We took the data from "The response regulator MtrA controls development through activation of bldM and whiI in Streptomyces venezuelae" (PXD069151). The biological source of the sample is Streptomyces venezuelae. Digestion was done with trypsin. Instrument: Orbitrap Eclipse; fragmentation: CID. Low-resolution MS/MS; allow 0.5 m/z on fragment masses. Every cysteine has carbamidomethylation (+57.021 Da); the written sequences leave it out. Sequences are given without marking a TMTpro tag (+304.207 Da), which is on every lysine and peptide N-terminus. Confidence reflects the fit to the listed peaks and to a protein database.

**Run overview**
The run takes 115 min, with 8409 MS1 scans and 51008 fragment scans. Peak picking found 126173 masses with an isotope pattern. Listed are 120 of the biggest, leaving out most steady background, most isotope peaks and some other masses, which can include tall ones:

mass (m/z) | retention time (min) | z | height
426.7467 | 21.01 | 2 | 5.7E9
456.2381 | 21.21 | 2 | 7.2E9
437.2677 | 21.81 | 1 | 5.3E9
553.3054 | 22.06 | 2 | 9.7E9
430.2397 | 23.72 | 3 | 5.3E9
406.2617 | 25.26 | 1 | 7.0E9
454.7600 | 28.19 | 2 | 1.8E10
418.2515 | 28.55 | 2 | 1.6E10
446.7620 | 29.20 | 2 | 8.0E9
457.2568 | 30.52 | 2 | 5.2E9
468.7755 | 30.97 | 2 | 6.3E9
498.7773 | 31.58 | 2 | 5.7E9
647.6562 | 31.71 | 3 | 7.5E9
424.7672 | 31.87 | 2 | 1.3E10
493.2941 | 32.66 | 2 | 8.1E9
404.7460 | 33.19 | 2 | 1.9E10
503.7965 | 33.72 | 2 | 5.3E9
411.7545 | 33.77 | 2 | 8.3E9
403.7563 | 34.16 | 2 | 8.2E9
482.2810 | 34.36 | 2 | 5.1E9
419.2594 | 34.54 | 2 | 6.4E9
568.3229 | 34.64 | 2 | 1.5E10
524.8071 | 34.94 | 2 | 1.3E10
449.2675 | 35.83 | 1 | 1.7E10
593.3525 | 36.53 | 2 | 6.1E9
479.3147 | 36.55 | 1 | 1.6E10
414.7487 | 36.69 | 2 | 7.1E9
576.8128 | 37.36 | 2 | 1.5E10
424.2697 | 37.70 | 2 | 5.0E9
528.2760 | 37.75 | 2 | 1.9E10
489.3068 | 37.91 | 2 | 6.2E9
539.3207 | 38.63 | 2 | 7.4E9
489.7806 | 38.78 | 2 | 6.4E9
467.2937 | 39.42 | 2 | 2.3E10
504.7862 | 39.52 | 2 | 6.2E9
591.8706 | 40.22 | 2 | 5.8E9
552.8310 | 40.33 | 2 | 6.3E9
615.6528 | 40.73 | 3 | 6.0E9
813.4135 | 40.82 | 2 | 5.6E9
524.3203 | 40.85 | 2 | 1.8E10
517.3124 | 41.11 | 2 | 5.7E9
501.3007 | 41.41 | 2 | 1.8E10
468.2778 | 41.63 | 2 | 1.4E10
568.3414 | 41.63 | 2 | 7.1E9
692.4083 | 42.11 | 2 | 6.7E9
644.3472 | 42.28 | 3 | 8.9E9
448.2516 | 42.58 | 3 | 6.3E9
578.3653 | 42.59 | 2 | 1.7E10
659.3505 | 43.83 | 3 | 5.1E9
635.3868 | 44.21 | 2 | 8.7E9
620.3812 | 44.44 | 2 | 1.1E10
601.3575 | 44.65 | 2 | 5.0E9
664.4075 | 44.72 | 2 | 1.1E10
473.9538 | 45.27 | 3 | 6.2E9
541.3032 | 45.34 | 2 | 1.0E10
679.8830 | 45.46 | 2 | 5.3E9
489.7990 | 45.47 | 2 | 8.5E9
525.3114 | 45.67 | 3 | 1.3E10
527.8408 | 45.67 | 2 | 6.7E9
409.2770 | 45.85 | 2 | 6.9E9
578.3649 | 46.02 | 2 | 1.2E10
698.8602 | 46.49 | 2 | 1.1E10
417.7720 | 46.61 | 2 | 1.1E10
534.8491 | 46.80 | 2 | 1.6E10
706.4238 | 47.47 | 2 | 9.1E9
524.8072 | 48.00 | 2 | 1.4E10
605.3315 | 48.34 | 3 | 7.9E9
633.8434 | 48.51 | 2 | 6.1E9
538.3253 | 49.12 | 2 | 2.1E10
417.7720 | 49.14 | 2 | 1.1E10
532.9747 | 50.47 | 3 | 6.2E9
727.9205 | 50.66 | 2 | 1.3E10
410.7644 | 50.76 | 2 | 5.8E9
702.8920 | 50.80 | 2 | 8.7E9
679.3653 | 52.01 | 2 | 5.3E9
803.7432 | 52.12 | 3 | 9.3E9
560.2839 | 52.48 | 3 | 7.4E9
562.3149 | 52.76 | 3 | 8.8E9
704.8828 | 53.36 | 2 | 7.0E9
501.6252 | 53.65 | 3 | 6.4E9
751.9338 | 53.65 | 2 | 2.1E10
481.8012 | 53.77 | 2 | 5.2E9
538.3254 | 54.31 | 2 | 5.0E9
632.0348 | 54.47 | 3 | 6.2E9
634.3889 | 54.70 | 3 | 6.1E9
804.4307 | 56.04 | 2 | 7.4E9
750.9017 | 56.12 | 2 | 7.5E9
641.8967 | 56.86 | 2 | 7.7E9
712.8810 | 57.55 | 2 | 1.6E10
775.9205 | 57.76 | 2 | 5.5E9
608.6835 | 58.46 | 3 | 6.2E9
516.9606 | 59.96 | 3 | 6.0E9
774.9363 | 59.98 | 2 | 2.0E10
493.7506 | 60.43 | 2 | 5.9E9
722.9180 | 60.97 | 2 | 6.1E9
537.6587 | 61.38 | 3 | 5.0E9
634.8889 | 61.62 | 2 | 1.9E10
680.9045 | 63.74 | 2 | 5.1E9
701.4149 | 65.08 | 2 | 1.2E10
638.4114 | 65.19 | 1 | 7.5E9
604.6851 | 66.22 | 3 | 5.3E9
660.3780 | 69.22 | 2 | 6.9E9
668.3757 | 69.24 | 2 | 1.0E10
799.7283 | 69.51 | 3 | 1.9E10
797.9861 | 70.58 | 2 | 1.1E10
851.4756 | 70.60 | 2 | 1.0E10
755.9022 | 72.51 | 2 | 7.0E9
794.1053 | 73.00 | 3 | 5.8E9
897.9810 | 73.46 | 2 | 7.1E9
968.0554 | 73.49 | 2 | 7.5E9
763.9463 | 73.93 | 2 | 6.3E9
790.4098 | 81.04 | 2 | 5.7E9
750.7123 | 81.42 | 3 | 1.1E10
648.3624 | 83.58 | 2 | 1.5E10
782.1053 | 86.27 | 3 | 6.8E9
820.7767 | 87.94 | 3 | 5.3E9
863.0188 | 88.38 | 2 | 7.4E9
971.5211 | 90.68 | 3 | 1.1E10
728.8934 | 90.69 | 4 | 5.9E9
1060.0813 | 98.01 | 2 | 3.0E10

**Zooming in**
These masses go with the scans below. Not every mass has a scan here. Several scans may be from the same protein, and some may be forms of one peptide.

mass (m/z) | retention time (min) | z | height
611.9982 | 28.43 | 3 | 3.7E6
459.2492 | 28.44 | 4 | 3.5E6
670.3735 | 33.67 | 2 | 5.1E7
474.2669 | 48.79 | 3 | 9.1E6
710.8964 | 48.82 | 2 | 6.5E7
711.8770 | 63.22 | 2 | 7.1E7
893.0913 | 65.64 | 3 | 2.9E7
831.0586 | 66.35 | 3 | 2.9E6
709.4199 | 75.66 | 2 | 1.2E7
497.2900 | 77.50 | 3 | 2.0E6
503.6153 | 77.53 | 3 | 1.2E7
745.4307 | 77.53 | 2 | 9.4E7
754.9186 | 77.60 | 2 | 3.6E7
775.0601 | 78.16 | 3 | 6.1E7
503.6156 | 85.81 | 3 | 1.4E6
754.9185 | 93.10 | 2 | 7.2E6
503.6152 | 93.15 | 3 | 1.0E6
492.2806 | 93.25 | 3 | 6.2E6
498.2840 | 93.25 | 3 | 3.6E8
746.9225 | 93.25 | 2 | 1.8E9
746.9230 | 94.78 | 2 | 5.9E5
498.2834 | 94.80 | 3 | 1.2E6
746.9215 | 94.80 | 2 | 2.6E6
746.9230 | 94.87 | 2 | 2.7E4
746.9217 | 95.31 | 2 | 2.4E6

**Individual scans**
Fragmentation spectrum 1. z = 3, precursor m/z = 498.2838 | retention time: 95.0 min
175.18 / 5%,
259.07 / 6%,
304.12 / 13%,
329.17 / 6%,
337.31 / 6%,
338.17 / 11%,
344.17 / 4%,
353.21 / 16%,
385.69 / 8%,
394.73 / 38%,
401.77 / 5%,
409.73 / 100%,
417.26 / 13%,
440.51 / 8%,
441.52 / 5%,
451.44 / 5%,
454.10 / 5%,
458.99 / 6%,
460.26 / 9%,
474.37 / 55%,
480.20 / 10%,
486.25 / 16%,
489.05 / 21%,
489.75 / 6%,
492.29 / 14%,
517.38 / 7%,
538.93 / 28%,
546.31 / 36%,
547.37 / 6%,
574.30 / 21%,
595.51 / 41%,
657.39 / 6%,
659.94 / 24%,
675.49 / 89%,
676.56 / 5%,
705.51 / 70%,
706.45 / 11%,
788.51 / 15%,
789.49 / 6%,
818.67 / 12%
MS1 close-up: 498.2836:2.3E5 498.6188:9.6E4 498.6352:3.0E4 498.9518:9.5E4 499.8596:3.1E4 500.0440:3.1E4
Assignments:
409.73 b5++
675.49 y5
705.51 b4
474.37 b6++
595.51 b8++
394.73 y6++
546.31 y4
538.93 b7++
659.94 b9++
574.30 b3
489.05 y8++
353.21 b4++
788.51 y6
492.29 precursor-H2O+++
304.12 y2
417.26 y3
818.67 b5
338.17 y5++
706.45 b4 isotope
460.26 y7++
385.69 y6-H2O++
517.38 b2
547.37 y4 isotope
789.49 y6 isotope
329.17 y5-H2O++
657.39 y5-H2O
676.56 y5 isotope
451.44 y7-H2O++
175.18 y1
Peptide: VLGMIEEIER
Match confidence: almost certain
Runners-up: nothing close

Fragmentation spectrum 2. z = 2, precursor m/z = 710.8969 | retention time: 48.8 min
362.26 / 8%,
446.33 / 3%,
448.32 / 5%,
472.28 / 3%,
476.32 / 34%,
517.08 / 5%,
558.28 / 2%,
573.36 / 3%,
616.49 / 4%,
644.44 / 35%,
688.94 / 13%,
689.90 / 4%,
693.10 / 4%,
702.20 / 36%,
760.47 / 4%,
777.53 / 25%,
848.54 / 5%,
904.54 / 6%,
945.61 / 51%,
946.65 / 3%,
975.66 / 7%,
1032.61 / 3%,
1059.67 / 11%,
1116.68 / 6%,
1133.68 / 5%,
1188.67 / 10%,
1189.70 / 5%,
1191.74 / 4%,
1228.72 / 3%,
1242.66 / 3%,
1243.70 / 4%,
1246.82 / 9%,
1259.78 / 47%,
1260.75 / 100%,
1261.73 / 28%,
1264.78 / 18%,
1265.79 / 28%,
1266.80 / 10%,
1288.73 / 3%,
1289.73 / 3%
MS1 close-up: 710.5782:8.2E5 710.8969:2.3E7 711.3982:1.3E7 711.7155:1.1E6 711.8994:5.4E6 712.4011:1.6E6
Assignments:
945.61 y9
702.20 precursor-H2O++
644.44 b4
476.32 b2
777.53 y7
1059.67 y10
1246.82 b10
362.26 b1
975.66 b7
1116.68 b9-NH3
904.54 b6
1133.68 b9
448.32 a2
848.54 y8
760.47 y7-NH3
616.49 a4
446.33 y4
946.65 y9 isotope
573.36 b3
1032.61 b8
1228.72 b10-H2O
Peptide: GNPAPYAGTIR
Match confidence: almost certain
Runners-up: nothing close

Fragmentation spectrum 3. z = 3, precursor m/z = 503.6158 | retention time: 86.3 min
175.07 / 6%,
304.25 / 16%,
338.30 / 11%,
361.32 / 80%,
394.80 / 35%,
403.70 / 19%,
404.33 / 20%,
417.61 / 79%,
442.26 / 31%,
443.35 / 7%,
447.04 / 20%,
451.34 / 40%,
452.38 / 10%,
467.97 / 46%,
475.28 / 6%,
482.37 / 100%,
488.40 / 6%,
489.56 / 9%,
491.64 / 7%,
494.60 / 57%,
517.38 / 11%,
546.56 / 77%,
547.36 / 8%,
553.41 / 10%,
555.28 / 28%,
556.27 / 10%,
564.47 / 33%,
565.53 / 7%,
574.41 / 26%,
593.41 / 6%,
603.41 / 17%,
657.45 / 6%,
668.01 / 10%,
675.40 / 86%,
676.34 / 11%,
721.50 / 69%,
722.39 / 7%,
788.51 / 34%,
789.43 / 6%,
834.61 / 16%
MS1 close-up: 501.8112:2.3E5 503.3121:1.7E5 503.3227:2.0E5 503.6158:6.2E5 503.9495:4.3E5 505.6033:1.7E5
Compared with scan 1, this peptide measures about 16.00 Da heavier. Shared peaks include scan 1's b2, b3, y1, y2, y5, y5++, y6 and y6++. Moved by the same mass, divided by the ion's charge: scan 1's b4 to 721.50, b5 to 834.61, b5++ to 417.61, b6++ to 482.37, b8++ to 603.41.
Assignments:
482.37 b6++
675.40 y5
417.61 b5++
546.56 a3 or y4
721.50 b4
394.80 y6++
788.51 y6
574.41 b3
404.33 b1
603.41 b8++
304.25 y2
834.61 b5
338.30 y5++
517.38 b2
676.34 y5 isotope
553.41 y9++
668.01 b9++
722.39 b4 isotope
789.43 y6 isotope
175.07 y1
657.45 y5-H2O
Peptide: VLGM(+15.99)IEEIER
Match confidence: almost certain
Runners-up: nothing close

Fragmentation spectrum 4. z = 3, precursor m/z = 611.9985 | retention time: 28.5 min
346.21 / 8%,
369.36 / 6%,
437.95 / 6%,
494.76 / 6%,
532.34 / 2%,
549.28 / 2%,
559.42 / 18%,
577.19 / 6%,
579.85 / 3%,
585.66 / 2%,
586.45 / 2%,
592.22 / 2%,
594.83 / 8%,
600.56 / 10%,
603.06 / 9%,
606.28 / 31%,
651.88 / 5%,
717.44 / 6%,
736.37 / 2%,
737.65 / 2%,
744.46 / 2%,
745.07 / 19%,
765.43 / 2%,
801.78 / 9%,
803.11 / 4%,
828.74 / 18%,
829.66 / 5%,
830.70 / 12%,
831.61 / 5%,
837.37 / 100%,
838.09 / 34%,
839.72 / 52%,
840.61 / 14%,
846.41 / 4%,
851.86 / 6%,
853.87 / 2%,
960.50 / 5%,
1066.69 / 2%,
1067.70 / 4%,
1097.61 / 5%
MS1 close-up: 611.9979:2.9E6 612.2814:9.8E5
Assignments:
606.28 precursor-H2O+++
745.07 b8++
559.42 b4++
830.70 b10++
346.21 y3
369.36 b1++
717.44 y7
437.95 b2++
960.50 y9
651.88 b6++
1097.61 y10
846.41 y8
532.34 y5
737.65 b1
549.28 y10++
Peptide: KHNEANGEGNR
Match confidence: almost certain
Runners-up: nothing close

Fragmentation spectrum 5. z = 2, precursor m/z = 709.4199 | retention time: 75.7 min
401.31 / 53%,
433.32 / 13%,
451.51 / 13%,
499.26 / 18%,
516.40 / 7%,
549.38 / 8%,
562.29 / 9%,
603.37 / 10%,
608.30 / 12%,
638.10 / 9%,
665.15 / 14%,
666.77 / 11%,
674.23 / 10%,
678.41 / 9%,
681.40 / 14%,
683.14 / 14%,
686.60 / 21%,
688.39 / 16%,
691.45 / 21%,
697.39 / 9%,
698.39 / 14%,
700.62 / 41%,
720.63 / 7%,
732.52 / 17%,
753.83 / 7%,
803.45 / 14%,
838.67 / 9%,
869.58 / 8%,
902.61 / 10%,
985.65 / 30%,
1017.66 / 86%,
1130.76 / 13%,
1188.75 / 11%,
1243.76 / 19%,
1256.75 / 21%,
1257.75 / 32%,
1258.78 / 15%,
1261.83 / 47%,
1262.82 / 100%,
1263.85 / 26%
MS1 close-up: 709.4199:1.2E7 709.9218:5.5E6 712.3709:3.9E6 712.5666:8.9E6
Assignments:
1017.66 b7
401.31 y3
700.62 precursor-H2O++
985.65 y9
686.60 y6
1243.76 b9
732.52 b4
803.45 b5
1130.76 b8
433.32 b1
603.37 b3
902.61 b6
516.40 y4
Peptide: QGLEAVDILR
Match confidence: about even
Runners-up: QGLEAVDIIR, about even

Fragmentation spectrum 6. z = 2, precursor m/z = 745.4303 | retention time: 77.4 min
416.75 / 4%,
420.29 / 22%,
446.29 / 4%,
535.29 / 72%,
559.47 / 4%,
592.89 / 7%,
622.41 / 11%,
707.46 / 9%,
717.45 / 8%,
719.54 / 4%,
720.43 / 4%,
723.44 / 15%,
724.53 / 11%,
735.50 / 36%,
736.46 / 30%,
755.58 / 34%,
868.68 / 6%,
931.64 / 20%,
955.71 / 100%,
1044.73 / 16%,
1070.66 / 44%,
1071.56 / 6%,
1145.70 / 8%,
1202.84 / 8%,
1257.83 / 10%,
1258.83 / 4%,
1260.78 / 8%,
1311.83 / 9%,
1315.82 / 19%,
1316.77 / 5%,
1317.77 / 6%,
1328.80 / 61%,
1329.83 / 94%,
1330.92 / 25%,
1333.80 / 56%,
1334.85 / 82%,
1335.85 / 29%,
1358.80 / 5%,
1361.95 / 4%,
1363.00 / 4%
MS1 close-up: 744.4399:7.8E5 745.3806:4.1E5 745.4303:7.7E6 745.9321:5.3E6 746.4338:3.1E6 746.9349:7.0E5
Assignments:
955.71 y9
535.29 b2
1070.66 y10
735.50 b4
755.58 y7
420.29 b1
931.64 b6
1315.82 b10
1044.73 b7
622.41 b3
707.46 a4
717.45 b4-H2O
1145.70 b8
1202.84 b9
1071.56 y10 isotope
868.68 y8
1316.77 b10 isotope
559.47 y5
446.29 y4
Peptide: DDSLPVLTGIR
Match confidence: almost certain
Runners-up: nothing close

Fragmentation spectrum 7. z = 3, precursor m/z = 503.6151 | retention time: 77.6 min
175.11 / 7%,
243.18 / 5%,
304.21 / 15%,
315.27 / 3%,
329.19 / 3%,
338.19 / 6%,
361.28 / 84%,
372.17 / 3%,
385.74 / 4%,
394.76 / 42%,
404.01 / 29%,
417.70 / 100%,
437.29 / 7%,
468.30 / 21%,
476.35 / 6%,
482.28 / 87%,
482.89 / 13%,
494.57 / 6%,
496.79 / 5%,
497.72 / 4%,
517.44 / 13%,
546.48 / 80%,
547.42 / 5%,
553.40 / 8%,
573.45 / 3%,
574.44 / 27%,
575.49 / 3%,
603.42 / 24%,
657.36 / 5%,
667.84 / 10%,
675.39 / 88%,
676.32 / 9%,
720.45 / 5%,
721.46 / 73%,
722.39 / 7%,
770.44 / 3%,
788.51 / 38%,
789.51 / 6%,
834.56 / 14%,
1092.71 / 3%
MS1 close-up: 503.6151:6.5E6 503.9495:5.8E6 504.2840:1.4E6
The same precursor as scan 3, but 9 min earlier. The peaks in common include that scan's b9++, y1, y2, y5, y5++, y6, y6++ and y9++.
Assignments:
417.70 b5++
675.39 y5
482.28 b6++
361.28 b4++
546.48 a3 or y4
721.46 b4
394.76 y6++
788.51 y6
574.44 b3
603.42 b8++
468.30 y7++
304.21 y2
834.56 b5
517.44 b2
667.84 b9++
676.32 y5 isotope
553.40 y9++
722.39 b4 isotope
175.11 y1
338.19 y5++
789.51 y6 isotope
496.79 y8++
657.36 y5-H2O
385.74 y6-H2O++
575.49 b3 isotope
1092.71 b7
329.19 y5-H2O++
770.44 y6-H2O
Peptide: VLGM(+15.99)IEEIER
Match confidence: almost certain
Runners-up: nothing close

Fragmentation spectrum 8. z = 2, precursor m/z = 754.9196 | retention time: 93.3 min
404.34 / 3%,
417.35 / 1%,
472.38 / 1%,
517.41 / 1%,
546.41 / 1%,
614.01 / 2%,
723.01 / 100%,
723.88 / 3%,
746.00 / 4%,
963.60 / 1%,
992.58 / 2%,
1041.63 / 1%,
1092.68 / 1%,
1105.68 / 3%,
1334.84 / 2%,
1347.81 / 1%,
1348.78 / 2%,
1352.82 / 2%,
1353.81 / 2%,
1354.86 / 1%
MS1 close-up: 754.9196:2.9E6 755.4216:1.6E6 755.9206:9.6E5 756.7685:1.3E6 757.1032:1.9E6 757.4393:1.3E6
Assignments:
746.00 precursor-H2O++
1105.68 y9
404.34 b1
1334.84 b9
1092.68 b7
963.60 b6
417.35 y3
Peptide: VLGM(+15.99)IEEIER
Match confidence: highly likely
Runners-up: nothing close

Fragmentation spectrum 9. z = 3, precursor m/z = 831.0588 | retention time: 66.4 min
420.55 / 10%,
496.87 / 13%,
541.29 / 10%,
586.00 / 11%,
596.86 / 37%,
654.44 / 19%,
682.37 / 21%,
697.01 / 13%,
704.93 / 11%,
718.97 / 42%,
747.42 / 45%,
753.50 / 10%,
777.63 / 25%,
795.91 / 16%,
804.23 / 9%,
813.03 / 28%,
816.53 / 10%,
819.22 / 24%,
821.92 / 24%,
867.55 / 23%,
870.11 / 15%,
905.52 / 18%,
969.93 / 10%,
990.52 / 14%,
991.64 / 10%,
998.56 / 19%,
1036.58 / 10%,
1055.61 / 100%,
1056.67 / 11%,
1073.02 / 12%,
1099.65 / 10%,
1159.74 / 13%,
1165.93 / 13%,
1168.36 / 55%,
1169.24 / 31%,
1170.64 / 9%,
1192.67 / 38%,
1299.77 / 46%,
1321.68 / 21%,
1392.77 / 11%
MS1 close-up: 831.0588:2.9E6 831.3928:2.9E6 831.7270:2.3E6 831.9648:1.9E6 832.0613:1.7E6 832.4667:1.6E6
Assignments:
1055.61 y10
1299.77 b9
747.42 b11++
718.97 b10++
1192.67 y11
596.86 y11++
813.03 b12++
867.55 y8
682.37 y6
1321.68 y12
654.44 b3
998.56 y9
905.52 b14++
870.11 b13++
990.52 b16-H2O++
697.01 y13++
1073.02 b17++
1392.77 y13
586.00 b8++
1056.67 y10 isotope
1036.58 y19++
1099.65 b7
753.50 y7
804.23 b12-H2O++
1170.64 b8
Peptide: DAYWTSAAEHGMNASTFTAR
Match confidence: almost certain
Runners-up: nothing close

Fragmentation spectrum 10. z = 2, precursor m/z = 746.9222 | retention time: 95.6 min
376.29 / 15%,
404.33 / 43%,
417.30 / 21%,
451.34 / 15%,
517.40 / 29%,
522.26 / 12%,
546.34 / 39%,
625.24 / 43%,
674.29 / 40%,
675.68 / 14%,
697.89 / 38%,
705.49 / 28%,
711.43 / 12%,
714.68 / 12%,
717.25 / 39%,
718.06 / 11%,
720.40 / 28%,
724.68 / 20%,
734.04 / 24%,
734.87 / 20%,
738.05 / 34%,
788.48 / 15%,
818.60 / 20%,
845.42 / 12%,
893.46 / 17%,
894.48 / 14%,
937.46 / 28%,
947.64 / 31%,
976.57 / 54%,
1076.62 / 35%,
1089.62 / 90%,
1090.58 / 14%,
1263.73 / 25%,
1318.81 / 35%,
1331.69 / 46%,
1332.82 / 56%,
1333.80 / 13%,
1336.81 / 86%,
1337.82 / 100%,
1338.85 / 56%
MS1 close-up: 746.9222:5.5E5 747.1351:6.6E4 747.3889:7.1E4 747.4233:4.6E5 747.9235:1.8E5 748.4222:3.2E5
The same neutral mass as scan 1, in a different charge state. Shared peaks include that scan's b2, b4, b5, y3, y4 and y6.
Assignments:
1089.62 y9
976.57 y8
404.33 b1
546.34 y4
1076.62 b7
1318.81 b9
738.05 precursor-H2O++
947.64 b6
517.40 b2
705.49 b4
417.30 y3
818.60 b5
451.34 y7-H2O++
376.29 a1
788.48 y6
1090.58 y9 isotope
Peptide: VLGMIEEIER
Match confidence: almost certain
Runners-up: nothing close

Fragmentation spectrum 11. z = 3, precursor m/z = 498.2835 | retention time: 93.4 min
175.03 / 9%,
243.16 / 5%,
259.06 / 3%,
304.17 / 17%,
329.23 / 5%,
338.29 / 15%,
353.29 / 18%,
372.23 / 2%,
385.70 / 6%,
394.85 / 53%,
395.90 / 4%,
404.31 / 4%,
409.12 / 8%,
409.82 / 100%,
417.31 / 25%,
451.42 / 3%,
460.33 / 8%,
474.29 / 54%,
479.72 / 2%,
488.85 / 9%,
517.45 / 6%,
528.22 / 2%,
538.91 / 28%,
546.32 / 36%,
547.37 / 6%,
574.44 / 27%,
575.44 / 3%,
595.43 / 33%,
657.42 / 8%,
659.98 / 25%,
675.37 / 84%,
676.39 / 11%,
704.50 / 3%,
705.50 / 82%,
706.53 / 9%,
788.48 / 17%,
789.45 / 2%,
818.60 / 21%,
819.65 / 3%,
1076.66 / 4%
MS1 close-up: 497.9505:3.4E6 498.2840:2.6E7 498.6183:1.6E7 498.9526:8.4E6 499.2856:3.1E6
The same precursor as scan 1, but 2 min earlier. Shared peaks include that scan's y3, y4, y5, y5++, y6, y6++, y7++ and y8++.
Assignments:
409.82 b5++
675.37 y5
705.50 b4
474.29 b6++
394.85 y6++
546.32 y4
595.43 b8++
538.91 b7++
574.44 b3
417.31 y3
659.98 b9++
818.60 b5
353.29 b4++
304.17 y2
788.48 y6
338.29 y5++
676.39 y5 isotope
706.53 b4 isotope
488.85 y8++
175.03 y1
657.42 y5-H2O
460.33 y7++
547.37 y4 isotope
517.45 b2
329.23 y5-H2O++
404.31 b1
1076.66 b7
819.65 b5 isotope
575.44 b3 isotope
451.42 y7-H2O++
789.45 y6 isotope
Peptide: VLGMIEEIER
Match confidence: almost certain
Runners-up: nothing close

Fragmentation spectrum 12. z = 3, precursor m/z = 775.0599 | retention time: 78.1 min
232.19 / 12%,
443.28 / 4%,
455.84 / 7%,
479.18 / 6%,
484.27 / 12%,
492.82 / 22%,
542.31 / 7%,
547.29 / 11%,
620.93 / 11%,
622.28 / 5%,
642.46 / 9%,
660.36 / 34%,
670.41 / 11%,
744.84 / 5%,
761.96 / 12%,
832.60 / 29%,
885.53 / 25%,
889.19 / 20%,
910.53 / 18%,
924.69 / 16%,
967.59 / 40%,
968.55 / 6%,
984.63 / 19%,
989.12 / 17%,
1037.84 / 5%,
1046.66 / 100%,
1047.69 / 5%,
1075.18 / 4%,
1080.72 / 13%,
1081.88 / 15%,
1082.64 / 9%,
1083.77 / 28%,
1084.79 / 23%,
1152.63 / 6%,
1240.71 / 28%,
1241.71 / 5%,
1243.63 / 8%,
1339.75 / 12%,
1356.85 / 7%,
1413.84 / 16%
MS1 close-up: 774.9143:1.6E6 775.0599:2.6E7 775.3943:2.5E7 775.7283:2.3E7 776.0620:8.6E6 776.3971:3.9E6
Assignments:
1046.66 b16++
967.59 y9
660.36 y6
832.60 b12++ or y15-H2O++
1083.77 b7
1240.71 y11
885.53 b5
1084.79 b7 isotope
492.82 b6++
889.19 b13++
984.63 b6
910.53 y8
989.12 b15++
924.69 b14++
1413.84 b10
1080.72 y10
484.27 y9++
232.19 y2
1339.75 y12
620.93 y11++
670.41 y12++
547.29 y5
642.46 b3
1243.63 b8
455.84 y8++
1356.85 b9
542.31 b7++
968.55 y9 isotope
1241.71 y11 isotope
1037.84 b16-H2O++
1075.18 b17++
443.28 b5++
Peptide: SSYENVVCLGHILAEDGR
Match confidence: almost certain
Runners-up: nothing close

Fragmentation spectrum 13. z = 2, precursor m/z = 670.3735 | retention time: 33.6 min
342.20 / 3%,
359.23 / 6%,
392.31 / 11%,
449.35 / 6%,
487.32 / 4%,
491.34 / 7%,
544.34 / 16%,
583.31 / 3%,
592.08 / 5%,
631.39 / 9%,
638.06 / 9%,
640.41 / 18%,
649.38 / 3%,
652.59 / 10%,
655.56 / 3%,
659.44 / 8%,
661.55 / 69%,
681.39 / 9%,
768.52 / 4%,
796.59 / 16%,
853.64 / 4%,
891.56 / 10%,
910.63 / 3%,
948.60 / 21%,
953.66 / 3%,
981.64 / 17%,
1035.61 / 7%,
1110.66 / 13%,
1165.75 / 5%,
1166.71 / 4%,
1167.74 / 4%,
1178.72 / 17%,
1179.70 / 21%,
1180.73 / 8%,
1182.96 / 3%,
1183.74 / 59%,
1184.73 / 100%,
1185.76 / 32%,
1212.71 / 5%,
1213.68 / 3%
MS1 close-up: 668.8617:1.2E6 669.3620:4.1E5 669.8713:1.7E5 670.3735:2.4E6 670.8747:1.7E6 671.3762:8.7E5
Assignments:
661.55 precursor-H2O++
948.60 y10
981.64 b8
544.34 y6
796.59 b5
392.31 b1
891.56 y9
631.39 a4
681.39 y7
659.44 b4
491.34 b8++
359.23 y3
449.35 b2
1165.75 b10
1166.71 b10 isotope
768.52 a5
487.32 y5
853.64 b6
342.20 y3-NH3
953.66 a8
910.63 b7
Peptide: SGPLHGGAPSR
Match confidence: almost certain
Runners-up: nothing close

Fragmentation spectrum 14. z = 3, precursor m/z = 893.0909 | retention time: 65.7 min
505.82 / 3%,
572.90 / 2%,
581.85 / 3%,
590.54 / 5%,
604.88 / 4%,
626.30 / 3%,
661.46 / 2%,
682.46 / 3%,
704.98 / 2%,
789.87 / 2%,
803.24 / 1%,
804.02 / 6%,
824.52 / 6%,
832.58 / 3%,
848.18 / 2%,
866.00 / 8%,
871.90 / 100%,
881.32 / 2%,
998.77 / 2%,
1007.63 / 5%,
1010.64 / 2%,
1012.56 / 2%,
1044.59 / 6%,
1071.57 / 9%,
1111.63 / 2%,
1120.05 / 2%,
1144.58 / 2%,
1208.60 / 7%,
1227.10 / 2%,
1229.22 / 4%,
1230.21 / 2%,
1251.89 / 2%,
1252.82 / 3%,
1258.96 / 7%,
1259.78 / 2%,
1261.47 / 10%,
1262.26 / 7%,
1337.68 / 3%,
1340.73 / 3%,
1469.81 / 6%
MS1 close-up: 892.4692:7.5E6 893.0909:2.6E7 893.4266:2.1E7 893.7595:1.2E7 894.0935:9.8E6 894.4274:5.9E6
Assignments:
1071.57 y10
1208.60 y11
824.52 b5
1044.59 y19++
1469.81 b11
804.02 b12++
590.54 b3
604.88 y11++
832.58 b13++
1337.68 y12
682.46 y6
1340.73 b10
661.46 b4
1010.64 b6
1111.63 b7
Peptide: AVDAYWTSAAEHGM(+15.99)NASTFTAR
Match confidence: almost certain
Runners-up: nothing close

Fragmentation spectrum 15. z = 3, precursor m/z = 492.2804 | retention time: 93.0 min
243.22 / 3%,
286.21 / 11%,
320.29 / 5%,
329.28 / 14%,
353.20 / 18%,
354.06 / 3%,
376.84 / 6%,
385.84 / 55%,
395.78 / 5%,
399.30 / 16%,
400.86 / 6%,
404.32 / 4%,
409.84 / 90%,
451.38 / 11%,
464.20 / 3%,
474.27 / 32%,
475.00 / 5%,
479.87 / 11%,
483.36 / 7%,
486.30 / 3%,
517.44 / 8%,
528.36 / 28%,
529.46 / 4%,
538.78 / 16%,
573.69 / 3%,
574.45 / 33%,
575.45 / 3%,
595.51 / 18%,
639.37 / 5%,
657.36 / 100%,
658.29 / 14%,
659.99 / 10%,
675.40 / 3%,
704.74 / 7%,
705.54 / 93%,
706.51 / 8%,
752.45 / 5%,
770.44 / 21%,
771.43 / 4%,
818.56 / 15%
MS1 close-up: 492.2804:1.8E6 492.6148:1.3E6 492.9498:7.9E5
Relative to scan 11, the neutral mass is about 18.01 Da lighter. Shared peaks include scan 11's b2, b3, b4, b5, b5++, b6++, b7++ and b8++. Shifted by that mass, divided by the ion's charge: that scan's y2 to 286.21, y3 to 399.30, y4 to 528.36, y5 to 657.36, y5++ to 329.28.
Assignments:
657.36 y5
705.54 b4
409.84 b5++
385.84 y6++
574.45 b3
474.27 b6++
528.36 y4
770.44 y6
595.51 b8++
538.78 b7++
399.30 y3
818.56 b5
329.28 y5++
658.29 y5 isotope
451.38 y7++
286.21 y2
479.87 y8++
517.44 b2
706.51 b4 isotope
400.86 b5-H2O++
376.84 y6-H2O++
639.37 y5-H2O
752.45 y6-H2O
320.29 y5-H2O++
404.32 b1
529.46 y4 isotope
771.43 y6 isotope
575.45 b3 isotope
Peptide: VLGMIEEIE(-18.01)R
Match confidence: more likely than not
Runners-up: nothing close

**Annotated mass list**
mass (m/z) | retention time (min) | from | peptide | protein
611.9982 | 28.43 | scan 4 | KHNEANGEGNR | glgX
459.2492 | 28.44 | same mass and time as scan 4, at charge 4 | KHNEANGEGNR | glgX
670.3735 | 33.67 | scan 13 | SGPLHGGAPSR | Putative citrate synthase 2 (A0A5P2D123)
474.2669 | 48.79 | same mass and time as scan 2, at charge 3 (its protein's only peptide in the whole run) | GNPAPYAGTIR | Chloride transporter (A0A5P2AYA1) (rests on one peptide)
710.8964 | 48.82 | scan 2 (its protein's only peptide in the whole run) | GNPAPYAGTIR | Chloride transporter (A0A5P2AYA1) (rests on one peptide)
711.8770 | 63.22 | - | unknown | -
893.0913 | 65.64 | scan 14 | AVDAYWTSAAEHGM(+15.99)NASTFTAR | Putative citrate synthase 2 (A0A5P2D123)
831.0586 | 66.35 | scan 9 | DAYWTSAAEHGMNASTFTAR | Putative citrate synthase 2 (A0A5P2D123)
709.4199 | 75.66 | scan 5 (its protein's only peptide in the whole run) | QGLEAVDILR (I or L uncertain) | Uncharacterized protein (A0A5P2CEN4) (rests on one peptide)
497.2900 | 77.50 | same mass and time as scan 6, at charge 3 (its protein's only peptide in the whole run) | DDSLPVLTGIR | DNA polymerase III subunit beta (A0A5P2ARZ4) (rests on one peptide)
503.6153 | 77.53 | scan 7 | VLGM(+15.99)IEEIER | Putative citrate synthase 2 (A0A5P2D123)
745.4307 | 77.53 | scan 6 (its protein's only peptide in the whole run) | DDSLPVLTGIR | DNA polymerase III subunit beta (A0A5P2ARZ4) (rests on one peptide)
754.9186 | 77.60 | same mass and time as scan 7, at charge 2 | VLGM(+15.99)IEEIER | Putative citrate synthase 2 (A0A5P2D123)
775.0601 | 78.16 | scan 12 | SSYENVVCLGHILAEDGR | ileS
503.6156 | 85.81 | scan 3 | VLGM(+15.99)IEEIER | Putative citrate synthase 2 (A0A5P2D123)
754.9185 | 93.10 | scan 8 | VLGM(+15.99)IEEIER | Putative citrate synthase 2 (A0A5P2D123)
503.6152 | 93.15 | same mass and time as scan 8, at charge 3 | VLGM(+15.99)IEEIER | Putative citrate synthase 2 (A0A5P2D123)
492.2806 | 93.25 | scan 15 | VLGMIEEIE(-18.01)R (uncertain) | Putative citrate synthase 2 (A0A5P2D123), if the peptide is right
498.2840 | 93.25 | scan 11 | VLGMIEEIER | Putative citrate synthase 2 (A0A5P2D123)
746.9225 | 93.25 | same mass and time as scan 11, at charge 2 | VLGMIEEIER | Putative citrate synthase 2 (A0A5P2D123)
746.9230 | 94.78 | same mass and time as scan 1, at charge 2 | VLGMIEEIER | Putative citrate synthase 2 (A0A5P2D123)
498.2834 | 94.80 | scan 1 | VLGMIEEIER | Putative citrate synthase 2 (A0A5P2D123)
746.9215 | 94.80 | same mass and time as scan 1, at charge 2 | VLGMIEEIER | Putative citrate synthase 2 (A0A5P2D123)
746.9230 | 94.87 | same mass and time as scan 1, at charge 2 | VLGMIEEIER | Putative citrate synthase 2 (A0A5P2D123)
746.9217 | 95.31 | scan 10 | VLGMIEEIER | Putative citrate synthase 2 (A0A5P2D123)

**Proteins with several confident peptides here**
- Scans 1, 3, 7, 8, 9, 10, 11, 13 and 14: 4 peptides of Putative citrate synthase 2 (DEJ50_14450, A0A5P2D123). These scans cover residues 160-181 and 202-222 of its 370 residues. Scan 15 may belong here too.